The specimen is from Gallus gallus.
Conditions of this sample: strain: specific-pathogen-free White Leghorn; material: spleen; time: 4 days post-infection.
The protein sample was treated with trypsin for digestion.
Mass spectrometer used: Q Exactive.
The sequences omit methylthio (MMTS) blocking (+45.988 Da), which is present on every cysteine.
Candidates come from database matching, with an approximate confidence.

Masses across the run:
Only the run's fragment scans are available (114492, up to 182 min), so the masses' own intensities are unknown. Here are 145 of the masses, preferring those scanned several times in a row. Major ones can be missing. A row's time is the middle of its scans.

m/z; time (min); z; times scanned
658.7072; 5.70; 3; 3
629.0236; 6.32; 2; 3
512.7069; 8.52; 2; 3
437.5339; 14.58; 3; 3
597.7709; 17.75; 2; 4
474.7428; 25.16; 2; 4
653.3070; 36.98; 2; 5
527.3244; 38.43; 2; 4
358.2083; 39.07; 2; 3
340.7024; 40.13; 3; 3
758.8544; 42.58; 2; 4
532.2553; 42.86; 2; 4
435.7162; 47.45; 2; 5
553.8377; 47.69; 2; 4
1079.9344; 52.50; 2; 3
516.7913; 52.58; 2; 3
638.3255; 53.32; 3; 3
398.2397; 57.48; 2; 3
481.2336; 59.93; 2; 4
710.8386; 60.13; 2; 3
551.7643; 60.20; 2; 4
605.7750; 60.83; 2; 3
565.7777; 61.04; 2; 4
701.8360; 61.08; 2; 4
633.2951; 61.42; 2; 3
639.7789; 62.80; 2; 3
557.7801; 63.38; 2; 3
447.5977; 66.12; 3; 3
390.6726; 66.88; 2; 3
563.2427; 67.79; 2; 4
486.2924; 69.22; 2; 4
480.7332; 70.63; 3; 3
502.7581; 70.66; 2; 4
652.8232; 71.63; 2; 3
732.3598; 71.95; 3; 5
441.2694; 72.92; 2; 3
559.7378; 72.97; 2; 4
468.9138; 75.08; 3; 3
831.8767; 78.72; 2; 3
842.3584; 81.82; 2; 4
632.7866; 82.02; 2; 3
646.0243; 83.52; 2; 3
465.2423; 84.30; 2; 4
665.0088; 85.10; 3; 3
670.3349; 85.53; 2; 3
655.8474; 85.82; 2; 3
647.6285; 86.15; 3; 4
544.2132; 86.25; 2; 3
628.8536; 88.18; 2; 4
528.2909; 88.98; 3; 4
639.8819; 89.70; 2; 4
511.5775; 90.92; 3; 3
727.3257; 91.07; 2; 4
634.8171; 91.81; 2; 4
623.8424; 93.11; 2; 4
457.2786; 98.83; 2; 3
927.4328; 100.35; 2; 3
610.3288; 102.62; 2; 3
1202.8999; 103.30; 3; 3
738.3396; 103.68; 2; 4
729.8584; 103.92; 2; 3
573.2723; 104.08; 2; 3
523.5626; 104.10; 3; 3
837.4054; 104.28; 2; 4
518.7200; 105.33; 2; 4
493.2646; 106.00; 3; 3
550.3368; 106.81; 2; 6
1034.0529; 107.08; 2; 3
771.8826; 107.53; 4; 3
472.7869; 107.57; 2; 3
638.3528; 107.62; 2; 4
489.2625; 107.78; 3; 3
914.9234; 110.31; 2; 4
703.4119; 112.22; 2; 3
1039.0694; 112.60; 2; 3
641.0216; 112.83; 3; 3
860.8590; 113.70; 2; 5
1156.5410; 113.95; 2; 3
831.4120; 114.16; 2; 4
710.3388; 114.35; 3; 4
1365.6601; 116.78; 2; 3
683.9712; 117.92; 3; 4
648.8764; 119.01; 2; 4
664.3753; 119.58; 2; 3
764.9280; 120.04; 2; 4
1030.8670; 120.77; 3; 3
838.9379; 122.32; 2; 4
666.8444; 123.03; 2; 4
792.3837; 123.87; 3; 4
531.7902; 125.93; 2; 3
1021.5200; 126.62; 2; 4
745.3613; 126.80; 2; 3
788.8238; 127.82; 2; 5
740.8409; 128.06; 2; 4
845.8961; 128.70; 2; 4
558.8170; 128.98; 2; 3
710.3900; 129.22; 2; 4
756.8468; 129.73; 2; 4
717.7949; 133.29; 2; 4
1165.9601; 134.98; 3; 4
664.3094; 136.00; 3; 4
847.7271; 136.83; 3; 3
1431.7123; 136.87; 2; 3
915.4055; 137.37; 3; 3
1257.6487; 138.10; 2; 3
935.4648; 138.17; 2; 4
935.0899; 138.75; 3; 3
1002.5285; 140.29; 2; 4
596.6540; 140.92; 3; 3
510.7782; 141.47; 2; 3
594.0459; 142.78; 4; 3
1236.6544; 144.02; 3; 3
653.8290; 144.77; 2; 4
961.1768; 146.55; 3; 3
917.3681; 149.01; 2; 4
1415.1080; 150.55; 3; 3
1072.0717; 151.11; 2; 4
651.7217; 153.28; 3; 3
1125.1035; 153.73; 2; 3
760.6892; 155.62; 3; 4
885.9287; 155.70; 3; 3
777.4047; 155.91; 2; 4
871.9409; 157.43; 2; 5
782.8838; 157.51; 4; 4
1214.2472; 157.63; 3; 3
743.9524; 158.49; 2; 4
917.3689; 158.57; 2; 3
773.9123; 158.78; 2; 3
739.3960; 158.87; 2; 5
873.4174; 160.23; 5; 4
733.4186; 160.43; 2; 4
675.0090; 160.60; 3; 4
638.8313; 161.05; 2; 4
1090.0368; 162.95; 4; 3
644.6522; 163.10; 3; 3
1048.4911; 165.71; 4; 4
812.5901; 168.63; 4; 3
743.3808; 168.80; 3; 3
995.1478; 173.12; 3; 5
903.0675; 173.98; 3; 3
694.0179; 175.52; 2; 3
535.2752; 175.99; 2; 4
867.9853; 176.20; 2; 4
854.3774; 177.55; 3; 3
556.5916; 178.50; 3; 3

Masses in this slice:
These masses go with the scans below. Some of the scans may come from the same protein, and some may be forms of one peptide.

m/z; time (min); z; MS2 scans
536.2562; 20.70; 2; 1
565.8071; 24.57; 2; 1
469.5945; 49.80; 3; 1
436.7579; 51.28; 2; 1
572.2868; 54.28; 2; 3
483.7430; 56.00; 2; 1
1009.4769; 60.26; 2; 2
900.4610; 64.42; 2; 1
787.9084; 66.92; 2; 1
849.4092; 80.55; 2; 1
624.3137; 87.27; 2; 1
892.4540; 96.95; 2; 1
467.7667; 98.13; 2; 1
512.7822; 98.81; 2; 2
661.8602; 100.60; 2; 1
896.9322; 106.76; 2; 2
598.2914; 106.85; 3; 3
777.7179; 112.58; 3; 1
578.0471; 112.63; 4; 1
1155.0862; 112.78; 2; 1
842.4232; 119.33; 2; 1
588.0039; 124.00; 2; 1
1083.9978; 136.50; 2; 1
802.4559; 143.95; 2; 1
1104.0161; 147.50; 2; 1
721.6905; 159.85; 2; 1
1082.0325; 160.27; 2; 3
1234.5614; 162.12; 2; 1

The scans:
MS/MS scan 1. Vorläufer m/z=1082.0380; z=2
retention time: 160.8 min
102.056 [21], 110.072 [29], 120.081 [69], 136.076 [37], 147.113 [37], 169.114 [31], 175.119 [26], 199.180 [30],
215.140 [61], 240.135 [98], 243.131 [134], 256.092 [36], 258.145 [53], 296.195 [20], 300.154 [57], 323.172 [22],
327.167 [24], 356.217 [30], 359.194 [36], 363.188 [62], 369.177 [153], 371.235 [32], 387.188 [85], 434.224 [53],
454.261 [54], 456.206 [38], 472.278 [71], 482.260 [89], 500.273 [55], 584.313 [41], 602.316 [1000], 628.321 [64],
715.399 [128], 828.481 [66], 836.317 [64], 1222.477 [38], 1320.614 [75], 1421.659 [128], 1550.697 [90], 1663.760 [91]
Assignment: LEGSILETDCDILIPAASEK
Certainty: 90%
Ion assignments: 102.06 = imm E; 147.11 = y1; 215.14 = a2; 240.14 = internal PAA; 243.13 = b2; 258.15 = y2-H2O; 300.15 = b3; 327.17 = internal PAAS; 356.22 = internal ILE; 359.19 = a4; 363.19 = y3; 369.18 = b4-H2O; 387.19 = b4; 434.22 = y4; 456.21 = internal PAASE; 472.28 = a5; 482.26 = b5-H2O; 500.27 = b5; 584.31 = y6-H2O; 602.32 = y6; 715.40 = y7; 828.48 = y8; 1222.48 = b11; 1320.61 = y12; 1421.66 = y13; 1550.70 = y14; 1663.76 = y15

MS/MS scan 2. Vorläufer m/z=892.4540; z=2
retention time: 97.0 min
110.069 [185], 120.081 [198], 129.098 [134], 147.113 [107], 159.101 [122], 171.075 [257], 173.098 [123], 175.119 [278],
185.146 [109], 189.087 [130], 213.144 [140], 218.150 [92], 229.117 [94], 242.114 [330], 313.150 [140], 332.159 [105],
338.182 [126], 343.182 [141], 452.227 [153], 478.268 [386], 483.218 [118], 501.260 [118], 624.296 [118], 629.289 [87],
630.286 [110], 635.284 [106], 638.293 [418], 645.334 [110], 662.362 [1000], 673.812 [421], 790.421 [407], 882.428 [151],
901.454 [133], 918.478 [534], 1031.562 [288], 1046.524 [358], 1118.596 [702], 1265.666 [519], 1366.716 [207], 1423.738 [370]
Assignment: STATGTFSLQQPLNYR
Certainty: 99%
Ion assignments: 120.08 = imm F; 171.08 = b2-H2O; 175.12 = y1; 189.09 = b2; 242.11 = b3-H2O; 338.18 = y2; 452.23 = y3; 645.33 = y5-NH3; 662.36 = y5; 790.42 = y6; 901.45 = y7-NH3; 918.48 = y7; 1031.56 = y8; 1118.60 = y9; 1265.67 = y10; 1366.72 = y11; 1423.74 = y12

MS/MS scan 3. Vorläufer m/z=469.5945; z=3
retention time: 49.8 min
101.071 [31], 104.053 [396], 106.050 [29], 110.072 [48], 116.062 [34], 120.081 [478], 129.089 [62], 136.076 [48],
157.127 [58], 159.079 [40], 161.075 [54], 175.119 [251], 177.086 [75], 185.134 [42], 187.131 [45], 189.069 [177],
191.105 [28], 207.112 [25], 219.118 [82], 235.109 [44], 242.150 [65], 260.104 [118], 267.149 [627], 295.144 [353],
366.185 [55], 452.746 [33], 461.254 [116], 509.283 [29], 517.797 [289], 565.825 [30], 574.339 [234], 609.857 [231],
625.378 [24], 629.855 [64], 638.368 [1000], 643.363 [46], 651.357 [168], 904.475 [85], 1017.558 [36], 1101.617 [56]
Assignment: MGALINRPHLER
Certainty: 99%
Ion assignments: 104.05 = imm M; 110.07 = imm H; 161.08 = a2; 175.12 = y1; 189.07 = b2; 242.15 = internal GAL; 260.10 = b3; 452.75 = y7-NH3 2+; 461.25 = y7 2+; 509.28 = y8-NH3 2+; 517.80 = y8 2+; 565.83 = y9-NH3 2+; 574.34 = y9 2+; 609.86 = y10 2+; 629.86 = y11-NH3 2+; 638.37 = y11 2+; 651.36 = y5; 904.48 = y7-NH3; 1017.56 = y8-NH3

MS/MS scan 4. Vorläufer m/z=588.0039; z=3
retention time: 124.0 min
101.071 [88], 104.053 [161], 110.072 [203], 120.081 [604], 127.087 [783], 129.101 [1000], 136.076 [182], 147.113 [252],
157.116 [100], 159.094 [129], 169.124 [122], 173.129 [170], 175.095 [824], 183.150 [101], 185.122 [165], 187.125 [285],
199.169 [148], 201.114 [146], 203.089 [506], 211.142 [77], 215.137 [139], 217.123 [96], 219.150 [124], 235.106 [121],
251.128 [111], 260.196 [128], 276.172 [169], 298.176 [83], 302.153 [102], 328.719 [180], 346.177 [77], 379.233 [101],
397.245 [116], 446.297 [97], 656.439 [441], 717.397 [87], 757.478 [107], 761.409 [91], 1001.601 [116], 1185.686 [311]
Assignment: AMVFKPSPFTPISVLK
Certainty: 99%
Ion assignments: 104.05 = imm M; 120.08 = imm F; 129.10 = y1-H2O; 147.11 = y1; 215.14 = y4-NH3 2+; 260.20 = y2; 298.18 = internal PIS; 302.15 = b3; 328.72 = y6 2+; 346.18 = internal PFT; 397.25 = internal PISV; 446.30 = y4; 656.44 = y6; 757.48 = y7; 761.41 = b7; 1001.60 = y9; 1185.69 = y11

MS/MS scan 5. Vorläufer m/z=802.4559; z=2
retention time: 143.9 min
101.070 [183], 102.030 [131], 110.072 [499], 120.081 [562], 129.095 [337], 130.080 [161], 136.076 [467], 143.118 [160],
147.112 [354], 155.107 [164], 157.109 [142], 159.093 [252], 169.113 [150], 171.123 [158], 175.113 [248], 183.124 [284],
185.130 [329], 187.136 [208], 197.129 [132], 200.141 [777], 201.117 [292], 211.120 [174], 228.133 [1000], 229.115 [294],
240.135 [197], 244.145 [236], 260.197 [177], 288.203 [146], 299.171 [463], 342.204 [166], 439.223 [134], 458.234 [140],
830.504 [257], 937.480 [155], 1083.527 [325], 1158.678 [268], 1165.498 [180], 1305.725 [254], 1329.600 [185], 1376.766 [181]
Assignment: NLAFNTLSQELLLK
Certainty: 90%
Ion assignments: 101.07 = imm Q; 120.08 = imm F; 147.11 = y1; 200.14 = a2; 228.13 = b2; 260.20 = y2; 299.17 = b3; 830.50 = y7; 1158.68 = y10; 1305.73 = y11; 1376.77 = y12

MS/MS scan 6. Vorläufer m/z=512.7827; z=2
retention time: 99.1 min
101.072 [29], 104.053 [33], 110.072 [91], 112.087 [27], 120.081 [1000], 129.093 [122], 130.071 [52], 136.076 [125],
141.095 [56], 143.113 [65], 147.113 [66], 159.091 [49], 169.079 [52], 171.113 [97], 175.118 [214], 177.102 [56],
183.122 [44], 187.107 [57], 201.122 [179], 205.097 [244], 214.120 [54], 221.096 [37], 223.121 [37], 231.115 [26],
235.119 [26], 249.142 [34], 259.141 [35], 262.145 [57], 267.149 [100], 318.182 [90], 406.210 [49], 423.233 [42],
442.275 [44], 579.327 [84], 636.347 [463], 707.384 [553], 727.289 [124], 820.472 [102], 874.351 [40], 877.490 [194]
Assignment: FGLAGGVFTR
Certainty: 99%
Ion assignments: 112.09 = imm R-NH3; 120.08 = imm F; 171.11 = internal GL; 175.12 = y1; 177.10 = a2; 205.10 = b2; 214.12 = internal GGV; 259.14 = y2-NH3; 318.18 = b3; 406.21 = y3-NH3; 423.23 = y3; 579.33 = y5; 636.35 = y6; 707.38 = y7; 820.47 = y8; 877.49 = y9

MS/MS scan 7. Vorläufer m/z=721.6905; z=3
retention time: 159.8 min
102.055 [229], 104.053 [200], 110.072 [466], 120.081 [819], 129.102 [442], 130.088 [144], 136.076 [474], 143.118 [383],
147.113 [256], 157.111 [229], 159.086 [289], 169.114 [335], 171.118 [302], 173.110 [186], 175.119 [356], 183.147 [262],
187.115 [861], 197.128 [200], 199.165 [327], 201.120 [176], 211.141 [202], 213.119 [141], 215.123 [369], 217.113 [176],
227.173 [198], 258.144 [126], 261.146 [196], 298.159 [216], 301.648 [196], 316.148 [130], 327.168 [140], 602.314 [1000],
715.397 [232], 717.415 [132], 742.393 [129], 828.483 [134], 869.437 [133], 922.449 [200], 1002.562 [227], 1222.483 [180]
The same neutral mass as scan 1, in a different charge state. The peaks in common include scan 1's b11, y1, y6, y7 and y8.
Assignment: LEGSILETDCDILIPAASEK
Certainty: 90%
Ion assignments: 102.06 = imm E; 129.10 = y1-H2O; 130.09 = y1-NH3; 147.11 = y1; 258.14 = y2-H2O; 602.31 = y6; 715.40 = y7; 742.39 = b7; 828.48 = y8; 1222.48 = b11

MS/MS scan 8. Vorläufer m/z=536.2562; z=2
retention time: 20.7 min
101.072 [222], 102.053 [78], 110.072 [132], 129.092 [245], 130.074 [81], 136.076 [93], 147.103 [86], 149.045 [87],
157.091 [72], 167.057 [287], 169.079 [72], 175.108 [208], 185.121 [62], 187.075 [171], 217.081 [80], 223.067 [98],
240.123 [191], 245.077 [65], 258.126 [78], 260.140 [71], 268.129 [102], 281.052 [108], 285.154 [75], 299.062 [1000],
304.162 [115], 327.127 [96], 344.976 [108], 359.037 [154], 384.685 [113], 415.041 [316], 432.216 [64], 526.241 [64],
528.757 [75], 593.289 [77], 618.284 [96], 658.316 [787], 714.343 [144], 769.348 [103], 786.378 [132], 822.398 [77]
Assignment: EGVQPEQER
Certainty: 99%
Ion assignments: 101.07 = imm Q; 102.05 = a1; 268.13 = b3-H2O; 285.15 = internal GVQ; 304.16 = y2; 384.69 = y6-H2O 2+; 432.22 = y3; 658.32 = y5; 769.35 = y6-NH3; 786.38 = y6

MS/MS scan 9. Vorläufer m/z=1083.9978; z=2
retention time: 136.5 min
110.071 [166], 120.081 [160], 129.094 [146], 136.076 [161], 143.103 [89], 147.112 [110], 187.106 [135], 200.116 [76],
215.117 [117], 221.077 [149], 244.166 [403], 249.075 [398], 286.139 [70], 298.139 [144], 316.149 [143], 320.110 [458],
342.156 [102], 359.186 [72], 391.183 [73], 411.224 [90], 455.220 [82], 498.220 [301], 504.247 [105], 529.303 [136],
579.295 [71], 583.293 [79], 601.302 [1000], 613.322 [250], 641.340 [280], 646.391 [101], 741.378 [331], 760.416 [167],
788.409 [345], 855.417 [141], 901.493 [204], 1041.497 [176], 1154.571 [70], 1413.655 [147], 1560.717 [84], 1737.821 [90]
Assignment: CVAVGEFN[Deamidated]GSIWNPDGIDPK selected as M+2
Certainty: 85%
Ion assignments: 120.08 = imm F; 147.11 = y1; 221.08 = a2; 244.17 = y2; 249.08 = b2; 286.14 = internal VGE; 320.11 = b3; 359.19 = y3; 498.22 = internal PDGID; 529.30 = y5; 741.38 = y7; 855.42 = y8; 1041.50 = y9; 1154.57 = y10; 1413.66 = y13; 1560.72 = y14

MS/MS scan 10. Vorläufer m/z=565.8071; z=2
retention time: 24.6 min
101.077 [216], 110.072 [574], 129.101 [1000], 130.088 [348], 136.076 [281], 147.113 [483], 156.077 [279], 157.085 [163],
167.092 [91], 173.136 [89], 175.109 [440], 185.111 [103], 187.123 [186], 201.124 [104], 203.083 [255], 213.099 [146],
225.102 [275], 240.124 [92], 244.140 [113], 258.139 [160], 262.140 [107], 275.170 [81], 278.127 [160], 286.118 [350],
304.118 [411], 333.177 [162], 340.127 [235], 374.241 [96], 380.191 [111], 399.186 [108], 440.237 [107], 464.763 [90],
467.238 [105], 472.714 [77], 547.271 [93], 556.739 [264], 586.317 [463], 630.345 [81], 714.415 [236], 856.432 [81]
Assignment: SDTIKPDVQK
Certainty: 99%
Ion assignments: 129.10 = y1-H2O; 130.09 = y1-NH3; 147.11 = y1; 275.17 = y2; 304.12 = b3; 374.24 = y3; 399.19 = b4-H2O; 586.32 = y5; 714.42 = y6; 856.43 = b8

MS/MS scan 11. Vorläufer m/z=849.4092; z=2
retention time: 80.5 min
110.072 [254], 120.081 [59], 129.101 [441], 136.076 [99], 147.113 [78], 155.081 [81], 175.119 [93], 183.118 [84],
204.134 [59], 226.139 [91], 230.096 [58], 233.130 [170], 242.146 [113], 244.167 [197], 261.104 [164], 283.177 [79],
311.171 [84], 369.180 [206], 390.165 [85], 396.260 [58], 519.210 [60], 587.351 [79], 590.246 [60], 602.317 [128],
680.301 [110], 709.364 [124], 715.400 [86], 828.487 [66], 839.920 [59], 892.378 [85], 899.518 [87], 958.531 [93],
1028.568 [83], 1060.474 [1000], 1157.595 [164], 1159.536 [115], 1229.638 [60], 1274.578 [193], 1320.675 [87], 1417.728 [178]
Assignment: IGPGVDVPAPDMSTGER
Certainty: 90%
Ion assignments: 175.12 = y1; 311.17 = internal GPGV; 680.30 = y6; 892.38 = y8; 1060.47 = y10; 1159.54 = y11; 1274.58 = y12

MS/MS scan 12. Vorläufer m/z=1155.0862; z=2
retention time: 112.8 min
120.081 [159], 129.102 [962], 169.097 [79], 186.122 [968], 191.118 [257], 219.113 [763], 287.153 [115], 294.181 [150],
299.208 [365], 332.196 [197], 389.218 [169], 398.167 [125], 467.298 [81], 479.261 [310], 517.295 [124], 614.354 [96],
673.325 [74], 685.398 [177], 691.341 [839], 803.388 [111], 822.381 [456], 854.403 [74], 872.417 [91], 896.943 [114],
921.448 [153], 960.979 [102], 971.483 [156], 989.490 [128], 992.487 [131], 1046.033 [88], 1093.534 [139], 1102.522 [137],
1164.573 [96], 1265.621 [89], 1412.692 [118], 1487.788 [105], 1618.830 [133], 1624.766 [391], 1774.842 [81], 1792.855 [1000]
Assignment: AFIGKPAPDFTATAVMPDGQFK
Certainty: 99%
Ion assignments: 120.08 = imm F; 129.10 = y1-H2O; 169.10 = internal PA; 186.12 = internal GK; 191.12 = a2; 219.11 = b2; 294.18 = y2; 299.21 = internal IGK; 332.20 = b3; 389.22 = b4; 398.17 = internal PDGQ; 479.26 = y4; 673.33 = y6-H2O; 685.40 = b7; 691.34 = y6; 822.38 = y7; 921.45 = y8; 960.98 = y18 2+; 989.49 = y19 2+; 992.49 = y9; 1046.03 = y20 2+; 1093.53 = y10; 1164.57 = y11; 1265.62 = y12; 1412.69 = y13; 1487.79 = b15; 1618.83 = b16; 1624.77 = y15; 1774.84 = y17-H2O; 1792.86 = y17

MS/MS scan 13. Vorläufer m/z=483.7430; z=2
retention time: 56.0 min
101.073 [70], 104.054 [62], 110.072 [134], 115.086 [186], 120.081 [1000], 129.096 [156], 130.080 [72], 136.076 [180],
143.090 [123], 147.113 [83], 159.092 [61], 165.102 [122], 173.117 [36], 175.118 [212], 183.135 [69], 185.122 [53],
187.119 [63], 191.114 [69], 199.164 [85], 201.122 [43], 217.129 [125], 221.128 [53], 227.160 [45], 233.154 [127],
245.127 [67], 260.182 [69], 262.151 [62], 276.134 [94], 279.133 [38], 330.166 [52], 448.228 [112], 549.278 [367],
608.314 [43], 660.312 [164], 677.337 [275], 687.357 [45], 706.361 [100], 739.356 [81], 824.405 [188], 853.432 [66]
Assignment: AAFQTWSR
Certainty: 99%
Ion assignments: 115.09 = a2; 120.08 = imm F; 159.09 = imm W; 175.12 = y1; 245.13 = y2-NH3; 262.15 = y2; 276.13 = internal FQ; 330.17 = y5-H2O 2+; 448.23 = y3; 549.28 = y4; 660.31 = y5-NH3; 677.34 = y5; 824.41 = y6

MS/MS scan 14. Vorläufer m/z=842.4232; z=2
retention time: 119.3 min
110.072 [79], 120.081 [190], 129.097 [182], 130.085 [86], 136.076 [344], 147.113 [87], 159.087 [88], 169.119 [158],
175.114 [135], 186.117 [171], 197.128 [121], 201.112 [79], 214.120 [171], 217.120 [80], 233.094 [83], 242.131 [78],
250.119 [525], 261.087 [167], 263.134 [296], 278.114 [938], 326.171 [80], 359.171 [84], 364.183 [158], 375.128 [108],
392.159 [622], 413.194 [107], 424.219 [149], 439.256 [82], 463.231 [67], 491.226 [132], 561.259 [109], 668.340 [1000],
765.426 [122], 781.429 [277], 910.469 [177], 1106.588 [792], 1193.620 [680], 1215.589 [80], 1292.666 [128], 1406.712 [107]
Assignment: NYNVSPVELPFGGYK
Certainty: 99%
Ion assignments: 120.08 = imm F; 130.09 = y1-NH3; 136.08 = imm Y; 147.11 = y1; 197.13 = internal PV; 214.12 = internal NV; 250.12 = a2; 261.09 = b2-NH3; 278.11 = b2; 326.17 = internal PVE; 359.17 = internal PFGG; 375.13 = b3-NH3; 392.16 = b3; 424.22 = y4; 439.26 = internal PVEL; 463.23 = a4; 491.23 = b4; 668.34 = y6; 781.43 = y7; 910.47 = y8; 1106.59 = y10; 1193.62 = y11

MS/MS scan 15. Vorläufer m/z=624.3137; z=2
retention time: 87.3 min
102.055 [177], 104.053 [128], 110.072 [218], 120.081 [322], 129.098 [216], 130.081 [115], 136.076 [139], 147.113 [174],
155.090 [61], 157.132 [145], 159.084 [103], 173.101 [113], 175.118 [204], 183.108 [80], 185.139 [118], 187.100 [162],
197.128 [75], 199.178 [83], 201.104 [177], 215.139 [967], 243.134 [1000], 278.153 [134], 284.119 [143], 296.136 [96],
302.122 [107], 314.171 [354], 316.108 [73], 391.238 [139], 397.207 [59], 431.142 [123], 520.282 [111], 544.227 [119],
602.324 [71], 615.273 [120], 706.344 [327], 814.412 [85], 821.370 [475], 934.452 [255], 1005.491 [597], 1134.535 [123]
Assignment: LEALDGEELMK
Certainty: 99%
Ion assignments: 102.06 = imm E; 104.05 = imm M; 147.11 = y1; 215.14 = a2; 243.13 = b2; 278.15 = y2; 314.17 = b3; 391.24 = y3; 431.14 = internal DGEE; 520.28 = y4; 706.34 = y6; 821.37 = y7; 934.45 = y8; 1005.49 = y9; 1134.54 = y10

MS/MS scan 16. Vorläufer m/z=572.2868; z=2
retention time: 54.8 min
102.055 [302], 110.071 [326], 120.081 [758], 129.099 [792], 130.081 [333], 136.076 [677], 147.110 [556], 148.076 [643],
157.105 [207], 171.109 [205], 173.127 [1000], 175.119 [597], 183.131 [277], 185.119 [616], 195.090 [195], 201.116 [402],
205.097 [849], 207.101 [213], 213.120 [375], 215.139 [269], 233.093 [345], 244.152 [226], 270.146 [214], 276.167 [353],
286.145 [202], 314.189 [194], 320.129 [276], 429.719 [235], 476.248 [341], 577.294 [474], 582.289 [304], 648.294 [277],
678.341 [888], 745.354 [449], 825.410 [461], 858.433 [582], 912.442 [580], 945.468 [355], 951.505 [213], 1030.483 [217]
Assignment: IGDPLQEDTR
Certainty: 90%
Ion assignments: 102.06 = imm E; 175.12 = y1; 276.17 = y2; 429.72 = y7 2+; 648.29 = y5; 858.43 = y7; 1030.48 = y9

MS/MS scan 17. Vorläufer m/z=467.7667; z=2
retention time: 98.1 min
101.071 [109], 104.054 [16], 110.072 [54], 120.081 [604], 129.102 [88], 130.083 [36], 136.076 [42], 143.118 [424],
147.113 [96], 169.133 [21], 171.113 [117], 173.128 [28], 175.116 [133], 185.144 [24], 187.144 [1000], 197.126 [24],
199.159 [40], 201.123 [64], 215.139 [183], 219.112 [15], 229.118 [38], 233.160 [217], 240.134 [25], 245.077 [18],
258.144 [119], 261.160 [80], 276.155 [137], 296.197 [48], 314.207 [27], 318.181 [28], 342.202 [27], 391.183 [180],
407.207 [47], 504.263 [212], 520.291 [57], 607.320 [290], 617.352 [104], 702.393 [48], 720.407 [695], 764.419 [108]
Assignment: GLFIIDEK
Certainty: 99%
Ion assignments: 120.08 = imm F; 129.10 = y1-H2O; 143.12 = a2; 147.11 = y1; 171.11 = b2; 258.14 = y2-H2O; 276.16 = y2; 318.18 = b3; 342.20 = internal IID; 391.18 = y3; 504.26 = y4; 617.35 = y5; 764.42 = y6

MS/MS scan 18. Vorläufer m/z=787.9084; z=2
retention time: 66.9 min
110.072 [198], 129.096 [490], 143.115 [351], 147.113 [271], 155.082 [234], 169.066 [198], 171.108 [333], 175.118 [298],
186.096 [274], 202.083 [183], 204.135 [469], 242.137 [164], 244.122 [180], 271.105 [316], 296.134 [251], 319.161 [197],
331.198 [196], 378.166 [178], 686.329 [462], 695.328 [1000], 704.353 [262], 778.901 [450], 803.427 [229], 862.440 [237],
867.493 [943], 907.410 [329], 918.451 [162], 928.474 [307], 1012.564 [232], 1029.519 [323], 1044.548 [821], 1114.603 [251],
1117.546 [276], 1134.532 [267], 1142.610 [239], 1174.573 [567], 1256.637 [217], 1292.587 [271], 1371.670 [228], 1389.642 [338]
Assignment: RDEIATLETINN[Deamidated]GK
Certainty: 75%
Ion assignments: 147.11 = y1; 204.14 = y2; 319.16 = y3; 778.90 = precursor-H2O 2+; 928.47 = b8; 1029.52 = b9; 1114.60 = a10; 1142.61 = b10; 1256.64 = b11; 1371.67 = b12

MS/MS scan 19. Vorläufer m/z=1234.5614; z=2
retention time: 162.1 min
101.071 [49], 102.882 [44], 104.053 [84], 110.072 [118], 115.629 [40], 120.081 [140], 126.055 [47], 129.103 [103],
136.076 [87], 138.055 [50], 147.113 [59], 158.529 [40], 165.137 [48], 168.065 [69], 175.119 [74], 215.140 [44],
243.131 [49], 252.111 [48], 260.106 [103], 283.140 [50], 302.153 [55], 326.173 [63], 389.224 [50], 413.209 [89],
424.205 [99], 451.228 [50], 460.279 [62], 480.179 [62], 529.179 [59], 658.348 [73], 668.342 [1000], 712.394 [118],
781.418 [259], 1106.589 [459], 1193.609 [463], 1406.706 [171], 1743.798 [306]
Assignment: AGMCFIN[Deamidated]NYNVSPVELPFGGYK selected as M+1
Certainty: 50%
Runners-up: AGMCFINN[Deamidated]YNVSPVELPFGGYK selected as M+1 (35%)
Ion assignments (best match): 101.07 = a2; 104.05 = imm M; 120.08 = imm F; 129.10 = y1-H2O; 136.08 = imm Y; 147.11 = y1; 215.14 = internal EL-CO; 243.13 = internal EL; 260.11 = b3; 326.17 = internal PVE; 668.34 = y6; 781.42 = y7; 1106.59 = y10; 1193.61 = y11; 1406.71 = y13

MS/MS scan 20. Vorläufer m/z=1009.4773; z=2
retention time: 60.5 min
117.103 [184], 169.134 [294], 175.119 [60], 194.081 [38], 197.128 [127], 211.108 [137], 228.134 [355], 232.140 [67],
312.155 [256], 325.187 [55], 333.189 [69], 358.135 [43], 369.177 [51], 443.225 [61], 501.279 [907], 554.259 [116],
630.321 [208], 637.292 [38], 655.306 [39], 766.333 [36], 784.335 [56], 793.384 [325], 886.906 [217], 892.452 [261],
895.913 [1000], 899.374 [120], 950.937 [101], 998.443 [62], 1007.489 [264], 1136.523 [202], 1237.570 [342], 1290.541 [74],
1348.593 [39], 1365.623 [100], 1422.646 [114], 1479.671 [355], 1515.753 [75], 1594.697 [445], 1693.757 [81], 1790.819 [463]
Assignment: VQPVDGGQTEDVYEPATGR
Certainty: 99%
Ion assignments: 169.13 = internal PV-CO; 175.12 = y1; 197.13 = internal PV; 211.11 = b2-NH3; 228.13 = b2; 232.14 = y2; 312.16 = internal PVD; 325.19 = b3; 333.19 = y3; 358.14 = internal DGGQ; 369.18 = internal PVDG; 501.28 = y5; 554.26 = internal PVDGGQ; 630.32 = y6; 793.38 = y7; 886.91 = y17-H2O 2+; 892.45 = y8; 895.91 = y17 2+; 950.94 = y18-H2O 2+; 1136.52 = y10; 1237.57 = y11; 1348.59 = y12-NH3; 1365.62 = y12; 1422.65 = y13; 1479.67 = y14; 1594.70 = y15; 1693.76 = y16; 1790.82 = y17

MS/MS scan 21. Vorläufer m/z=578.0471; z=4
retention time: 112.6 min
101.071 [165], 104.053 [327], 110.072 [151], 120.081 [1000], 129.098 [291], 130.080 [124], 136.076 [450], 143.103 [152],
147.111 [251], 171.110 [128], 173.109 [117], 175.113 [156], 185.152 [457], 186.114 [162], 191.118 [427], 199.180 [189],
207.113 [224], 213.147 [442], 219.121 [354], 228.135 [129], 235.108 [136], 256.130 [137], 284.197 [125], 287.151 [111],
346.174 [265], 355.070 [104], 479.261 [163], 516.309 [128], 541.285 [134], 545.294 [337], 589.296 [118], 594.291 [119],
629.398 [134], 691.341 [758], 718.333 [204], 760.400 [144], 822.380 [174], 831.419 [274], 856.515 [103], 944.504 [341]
Same neutral mass as scan 12, in a different charge state and at about the same time. Shared peaks include scan 12's y4, y6 and y7.
Assignment: AFIGKPAPDFTATAVMPDGQFK
Certainty: 60%
Ion assignments: 101.07 = imm Q; 104.05 = imm M; 120.08 = imm F; 147.11 = y1; 191.12 = a2; 346.17 = y6 2+; 479.26 = y4; 594.29 = y5; 691.34 = y6; 822.38 = y7

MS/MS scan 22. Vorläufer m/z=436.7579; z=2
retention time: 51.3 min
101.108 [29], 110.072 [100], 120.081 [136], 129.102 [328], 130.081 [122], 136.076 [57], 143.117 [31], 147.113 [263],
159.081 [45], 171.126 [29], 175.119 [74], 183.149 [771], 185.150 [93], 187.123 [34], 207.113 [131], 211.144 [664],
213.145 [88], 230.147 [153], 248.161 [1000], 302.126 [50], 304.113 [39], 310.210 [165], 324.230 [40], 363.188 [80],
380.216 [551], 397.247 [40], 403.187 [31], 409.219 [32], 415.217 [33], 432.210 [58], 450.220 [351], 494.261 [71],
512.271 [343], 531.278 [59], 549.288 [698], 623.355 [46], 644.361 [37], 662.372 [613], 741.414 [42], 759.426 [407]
Assignment: IPLVSDTK
Certainty: 99%
Ion assignments: 101.11 = imm K; 129.10 = y1-H2O; 147.11 = y1; 183.15 = a2; 211.14 = b2; 230.15 = y2-H2O; 248.16 = y2; 304.11 = internal SDT; 324.23 = b3; 363.19 = y3; 380.22 = y7 2+; 397.25 = internal PLVS; 415.22 = internal LVSD; 432.21 = y4-H2O; 450.22 = y4; 512.27 = internal PLVSD; 531.28 = y5-H2O; 549.29 = y5; 644.36 = y6-H2O; 662.37 = y6; 741.41 = y7-H2O; 759.43 = y7

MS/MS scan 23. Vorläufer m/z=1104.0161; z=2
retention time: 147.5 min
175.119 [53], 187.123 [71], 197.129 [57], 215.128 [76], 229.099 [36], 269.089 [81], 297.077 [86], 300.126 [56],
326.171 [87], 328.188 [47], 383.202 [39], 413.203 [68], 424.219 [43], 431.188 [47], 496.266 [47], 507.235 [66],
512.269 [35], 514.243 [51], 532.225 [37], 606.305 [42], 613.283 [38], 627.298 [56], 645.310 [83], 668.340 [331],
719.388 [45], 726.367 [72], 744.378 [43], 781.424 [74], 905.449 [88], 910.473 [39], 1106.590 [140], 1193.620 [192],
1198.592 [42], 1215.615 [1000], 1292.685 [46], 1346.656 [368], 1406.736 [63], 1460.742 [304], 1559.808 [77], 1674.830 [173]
Against scan 14, the neutral mass is about 523.19 Da heavier. Shared peaks include that scan's y4, y6, y7, y8, y10 and y11.
Assignment: CFINNYNVSPVELPFGGYK
Certainty: 99%
Ion assignments: 326.17 = internal PVE; 413.20 = internal SPVE; 424.22 = y4; 496.27 = y9-H2O 2+; 668.34 = y6; 781.42 = y7; 910.47 = y8; 1106.59 = y10; 1193.62 = y11; 1292.69 = y12; 1406.74 = y13

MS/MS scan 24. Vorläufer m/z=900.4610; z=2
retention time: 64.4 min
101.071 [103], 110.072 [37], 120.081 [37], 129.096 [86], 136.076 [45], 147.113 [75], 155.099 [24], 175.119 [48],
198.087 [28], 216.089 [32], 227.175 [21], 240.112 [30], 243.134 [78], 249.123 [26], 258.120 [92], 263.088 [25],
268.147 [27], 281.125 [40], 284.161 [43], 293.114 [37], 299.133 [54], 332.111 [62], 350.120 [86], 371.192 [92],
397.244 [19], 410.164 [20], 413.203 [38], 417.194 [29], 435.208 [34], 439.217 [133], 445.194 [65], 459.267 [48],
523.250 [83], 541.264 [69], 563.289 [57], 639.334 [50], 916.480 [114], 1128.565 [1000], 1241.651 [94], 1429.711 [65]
Assignment: LEQSTIPDTVQEGQVR
Certainty: 90%
Ion assignments: 101.07 = imm Q; 175.12 = y1; 243.13 = b2; 371.19 = b3; 413.20 = internal PDTV; 459.27 = y4; 541.26 = b5-H2O; 916.48 = y8; 1128.57 = y10; 1241.65 = y11

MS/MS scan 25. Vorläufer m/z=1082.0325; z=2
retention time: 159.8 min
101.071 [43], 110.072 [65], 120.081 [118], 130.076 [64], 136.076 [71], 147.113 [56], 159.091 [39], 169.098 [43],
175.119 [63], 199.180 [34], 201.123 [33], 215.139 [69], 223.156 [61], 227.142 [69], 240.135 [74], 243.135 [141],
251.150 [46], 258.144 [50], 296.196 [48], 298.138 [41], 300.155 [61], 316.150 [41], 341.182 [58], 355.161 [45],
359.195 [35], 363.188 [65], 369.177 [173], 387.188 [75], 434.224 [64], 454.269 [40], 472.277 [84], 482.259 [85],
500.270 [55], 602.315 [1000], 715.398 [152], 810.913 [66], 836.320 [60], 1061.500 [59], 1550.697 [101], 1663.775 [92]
The same neutral mass as scan 7, in a different charge state and at about the same time. The peaks in common include that scan's y1, y6 and y7.
Assignment: LEGSILETDCDILIPAASEK
Certainty: 99%
Ion assignments: 147.11 = y1; 169.10 = internal PA; 201.12 = internal SI; 215.14 = a2; 240.14 = internal PAA; 243.14 = b2; 258.14 = y2-H2O; 300.16 = b3; 359.20 = a4; 363.19 = y3; 369.18 = b4-H2O; 387.19 = b4; 434.22 = y4; 472.28 = a5; 482.26 = b5-H2O; 500.27 = b5; 602.32 = y6; 715.40 = y7; 1550.70 = y14; 1663.78 = y15

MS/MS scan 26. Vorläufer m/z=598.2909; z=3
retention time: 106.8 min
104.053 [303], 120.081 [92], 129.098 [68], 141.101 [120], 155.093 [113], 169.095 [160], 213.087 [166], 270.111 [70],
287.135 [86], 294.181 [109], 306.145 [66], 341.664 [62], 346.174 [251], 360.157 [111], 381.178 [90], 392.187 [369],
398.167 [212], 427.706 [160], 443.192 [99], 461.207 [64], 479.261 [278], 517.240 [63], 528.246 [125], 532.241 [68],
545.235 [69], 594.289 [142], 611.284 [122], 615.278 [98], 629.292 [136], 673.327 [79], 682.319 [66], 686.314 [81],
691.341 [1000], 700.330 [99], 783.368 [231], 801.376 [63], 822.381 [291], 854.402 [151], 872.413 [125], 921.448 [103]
Relative to scan 12, the neutral mass is about 516.31 Da lighter. The peaks in common include scan 12's y2, y4, y6, y7 and y8. Shifted by that mass: that scan's b7 to 169.10 (b2 here).
Assignment: PAPDFTATAVMPDGQFK
Certainty: 99%
Ion assignments: 104.05 = imm M; 120.08 = imm F; 141.10 = a2; 169.10 = b2; 213.09 = internal PD; 270.11 = internal PDG; 294.18 = y2; 346.17 = y6 2+; 360.16 = internal PDF; 381.18 = b4; 398.17 = internal PDGQ; 443.19 = internal VMPD; 479.26 = y4; 528.25 = b5; 532.24 = internal PDFTA; 545.24 = internal PDGQF; 594.29 = y5; 611.28 = b6-H2O; 629.29 = b6; 673.33 = y6-H2O; 682.32 = b7-H2O; 691.34 = y6; 700.33 = b7; 783.37 = b8-H2O; 801.38 = b8; 822.38 = y7; 854.40 = b9-H2O; 872.41 = b9; 921.45 = y8

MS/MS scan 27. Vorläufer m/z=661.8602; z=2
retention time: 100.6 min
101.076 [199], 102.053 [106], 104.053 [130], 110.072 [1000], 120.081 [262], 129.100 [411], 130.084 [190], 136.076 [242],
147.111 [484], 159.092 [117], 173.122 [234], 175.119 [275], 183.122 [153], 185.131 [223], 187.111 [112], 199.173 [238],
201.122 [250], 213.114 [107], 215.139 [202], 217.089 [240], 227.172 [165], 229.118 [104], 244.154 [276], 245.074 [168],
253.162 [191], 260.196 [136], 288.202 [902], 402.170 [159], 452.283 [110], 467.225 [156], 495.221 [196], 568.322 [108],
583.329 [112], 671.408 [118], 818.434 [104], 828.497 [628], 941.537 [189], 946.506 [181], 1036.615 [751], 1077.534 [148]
Assignment: DELHPLLQMVK
Certainty: 99%
Ion assignments: 104.05 = imm M; 110.07 = imm H; 130.08 = y1-NH3; 147.11 = y1; 245.07 = b2; 452.28 = internal PLLQ; 467.23 = a4; 495.22 = b4; 818.43 = b7; 828.50 = y7; 946.51 = b8; 1077.53 = b9

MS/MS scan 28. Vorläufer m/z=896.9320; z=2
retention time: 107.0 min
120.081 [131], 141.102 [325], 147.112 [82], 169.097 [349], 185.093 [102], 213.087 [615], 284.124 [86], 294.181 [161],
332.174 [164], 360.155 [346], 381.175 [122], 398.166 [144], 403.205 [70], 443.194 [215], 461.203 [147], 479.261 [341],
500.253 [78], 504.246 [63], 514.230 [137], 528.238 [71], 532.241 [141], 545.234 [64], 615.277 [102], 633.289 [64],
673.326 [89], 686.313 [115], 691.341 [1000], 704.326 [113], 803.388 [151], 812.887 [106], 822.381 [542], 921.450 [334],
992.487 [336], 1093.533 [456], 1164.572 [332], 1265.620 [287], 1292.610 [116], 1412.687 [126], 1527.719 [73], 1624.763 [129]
Same neutral mass as scan 26, in a different charge state and at about the same time. Shared peaks include that scan's b2, b4, y2, y4, y6, y7 and y8.
Assignment: PAPDFTATAVMPDGQFK
Certainty: 99%
Ion assignments: 120.08 = imm F; 141.10 = a2; 147.11 = y1; 169.10 = b2; 185.09 = internal PD-CO; 213.09 = internal PD; 284.12 = internal APD; 294.18 = y2; 360.16 = internal PDF; 381.18 = b4; 398.17 = internal PDGQ; 443.19 = internal VMPD; 461.20 = internal PDFT; 479.26 = y4; 532.24 = internal PDFTA; 545.23 = internal PDGQF; 633.29 = internal PDFTAT; 673.33 = y6-H2O; 691.34 = y6; 812.89 = y15 2+; 822.38 = y7; 921.45 = y8; 992.49 = y9; 1093.53 = y10; 1164.57 = y11; 1265.62 = y12; 1412.69 = y13; 1527.72 = y14; 1624.76 = y15

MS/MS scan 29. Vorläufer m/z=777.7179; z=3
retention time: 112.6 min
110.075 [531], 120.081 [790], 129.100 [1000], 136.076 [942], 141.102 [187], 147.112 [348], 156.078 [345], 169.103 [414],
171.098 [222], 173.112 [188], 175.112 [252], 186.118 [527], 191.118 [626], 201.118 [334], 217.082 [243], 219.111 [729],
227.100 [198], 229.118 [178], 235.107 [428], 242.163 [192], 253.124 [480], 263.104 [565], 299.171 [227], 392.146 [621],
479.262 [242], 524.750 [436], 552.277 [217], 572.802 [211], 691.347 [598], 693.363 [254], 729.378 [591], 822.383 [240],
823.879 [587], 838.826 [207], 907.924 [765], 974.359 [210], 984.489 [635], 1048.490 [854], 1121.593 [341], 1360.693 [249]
Assignment: AFIGKPAPDFTATAVMPDGQFK with a sodium ion in place of a proton (+21.982 Da) (unlocalised)
Certainty: 40%
Ion assignments: 120.08 = imm F; 147.11 = y1; 191.12 = a2; 219.11 = b2; 299.17 = b6-NH3 2+; 479.26 = y4; 691.35 = y6; 822.38 = y7; 823.88 = y15 2+; 907.92 = y17 2+

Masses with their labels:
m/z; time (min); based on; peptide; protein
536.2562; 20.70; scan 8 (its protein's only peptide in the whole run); EGVQPEQER; Ubiquitin conjugating enzyme E2 E2 (A0A8V0X6A1) (rests on one peptide)
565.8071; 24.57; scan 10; SDTIKPDVQK; PRDX1
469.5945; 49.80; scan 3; MGALINRPHLER; ALDH9A1
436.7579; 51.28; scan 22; IPLVSDTK; PRDX1
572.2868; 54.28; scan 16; IGDPLQEDTR; ALDH9A1
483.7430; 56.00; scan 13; AAFQTWSR; ALDH9A1
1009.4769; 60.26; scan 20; VQPVDGGQTEDVYEPATGR; ALDH9A1
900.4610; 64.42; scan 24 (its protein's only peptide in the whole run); LEQSTIPDTVQEGQVR; PTGR2 (rests on one peptide)
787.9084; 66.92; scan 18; RDEIATLETINN[Deamidated]GK (uncertain); ALDH9A1, if the peptide is right
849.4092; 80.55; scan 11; IGPGVDVPAPDMSTGER; GLUD2
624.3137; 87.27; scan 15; LEALDGEELMK; ARMH3
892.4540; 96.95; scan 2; STATGTFSLQQPLNYR; ALDH9A1
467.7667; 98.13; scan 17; GLFIIDEK; PRDX1
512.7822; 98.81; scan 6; FGLAGGVFTR; ALDH9A1
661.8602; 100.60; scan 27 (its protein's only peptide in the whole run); DELHPLLQMVK; UTP3 (rests on one peptide)
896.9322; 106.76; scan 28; PAPDFTATAVMPDGQFK; PRDX1
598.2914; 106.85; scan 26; PAPDFTATAVMPDGQFK; PRDX1
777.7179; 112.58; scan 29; AFIGKPAPDFTATAVMPDGQFK + a sodium ion in place of a proton (+21.982 Da) (site open) (only a guess); PRDX1, if the peptide is right
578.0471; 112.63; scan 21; AFIGKPAPDFTATAVMPDGQFK (uncertain); PRDX1, if the peptide is right
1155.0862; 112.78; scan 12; AFIGKPAPDFTATAVMPDGQFK; PRDX1
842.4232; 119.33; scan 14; NYNVSPVELPFGGYK; ALDH9A1
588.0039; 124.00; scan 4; AMVFKPSPFTPISVLK; ALDH9A1
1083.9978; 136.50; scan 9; CVAVGEFN[Deamidated]GSIWNPDGIDPK selected as M+2; GLUD2
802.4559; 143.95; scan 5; NLAFNTLSQELLLK; ARMH3
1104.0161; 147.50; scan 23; CFINNYNVSPVELPFGGYK; ALDH9A1
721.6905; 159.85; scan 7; LEGSILETDCDILIPAASEK; GLUD2
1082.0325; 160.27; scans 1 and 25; LEGSILETDCDILIPAASEK; GLUD2
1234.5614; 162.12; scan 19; AGMCFIN[Deamidated]NYNVSPVELPFGGYK selected as M+1 (uncertain); ALDH9A1

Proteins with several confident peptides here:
- Scans 1, 7, 9, 11 and 25: 3 peptides of Glutamate dehydrogenase 1, mitochondrial (GLUD2, A0A1D5NT61). These scans cover residues 210-226, 322-341 and 362-381 of its 553 residues.
- Scans 2, 3, 4, 6, 13, 14, 16, 19, 20 and 23: 10 peptides of Aldehyde dehydrogenase 9 family member A1 (ALDH9A1, A0A8V0Y9P9). These scans cover residues 85-100, 105-123, 145-152, 261-276, 402-423, 502-511 and 525-546 of its 569 residues. Scan 18 may belong here too.
- Scans 5 and 15: 2 peptides of Armadillo like helical domain containing 3 (ARMH3, A0A8V0Z9I5). These scans cover residues 135-145 and 742-755 of its 761 residues.
- Scans 10, 12, 17, 22, 26 and 28: 5 peptides of Peroxiredoxin-1 (PRDX1, P0CB50). These scans cover residues 6-27, 102-109, 129-136 and 181-190 of its 199 residues. Scans 21 and 29 may belong here too.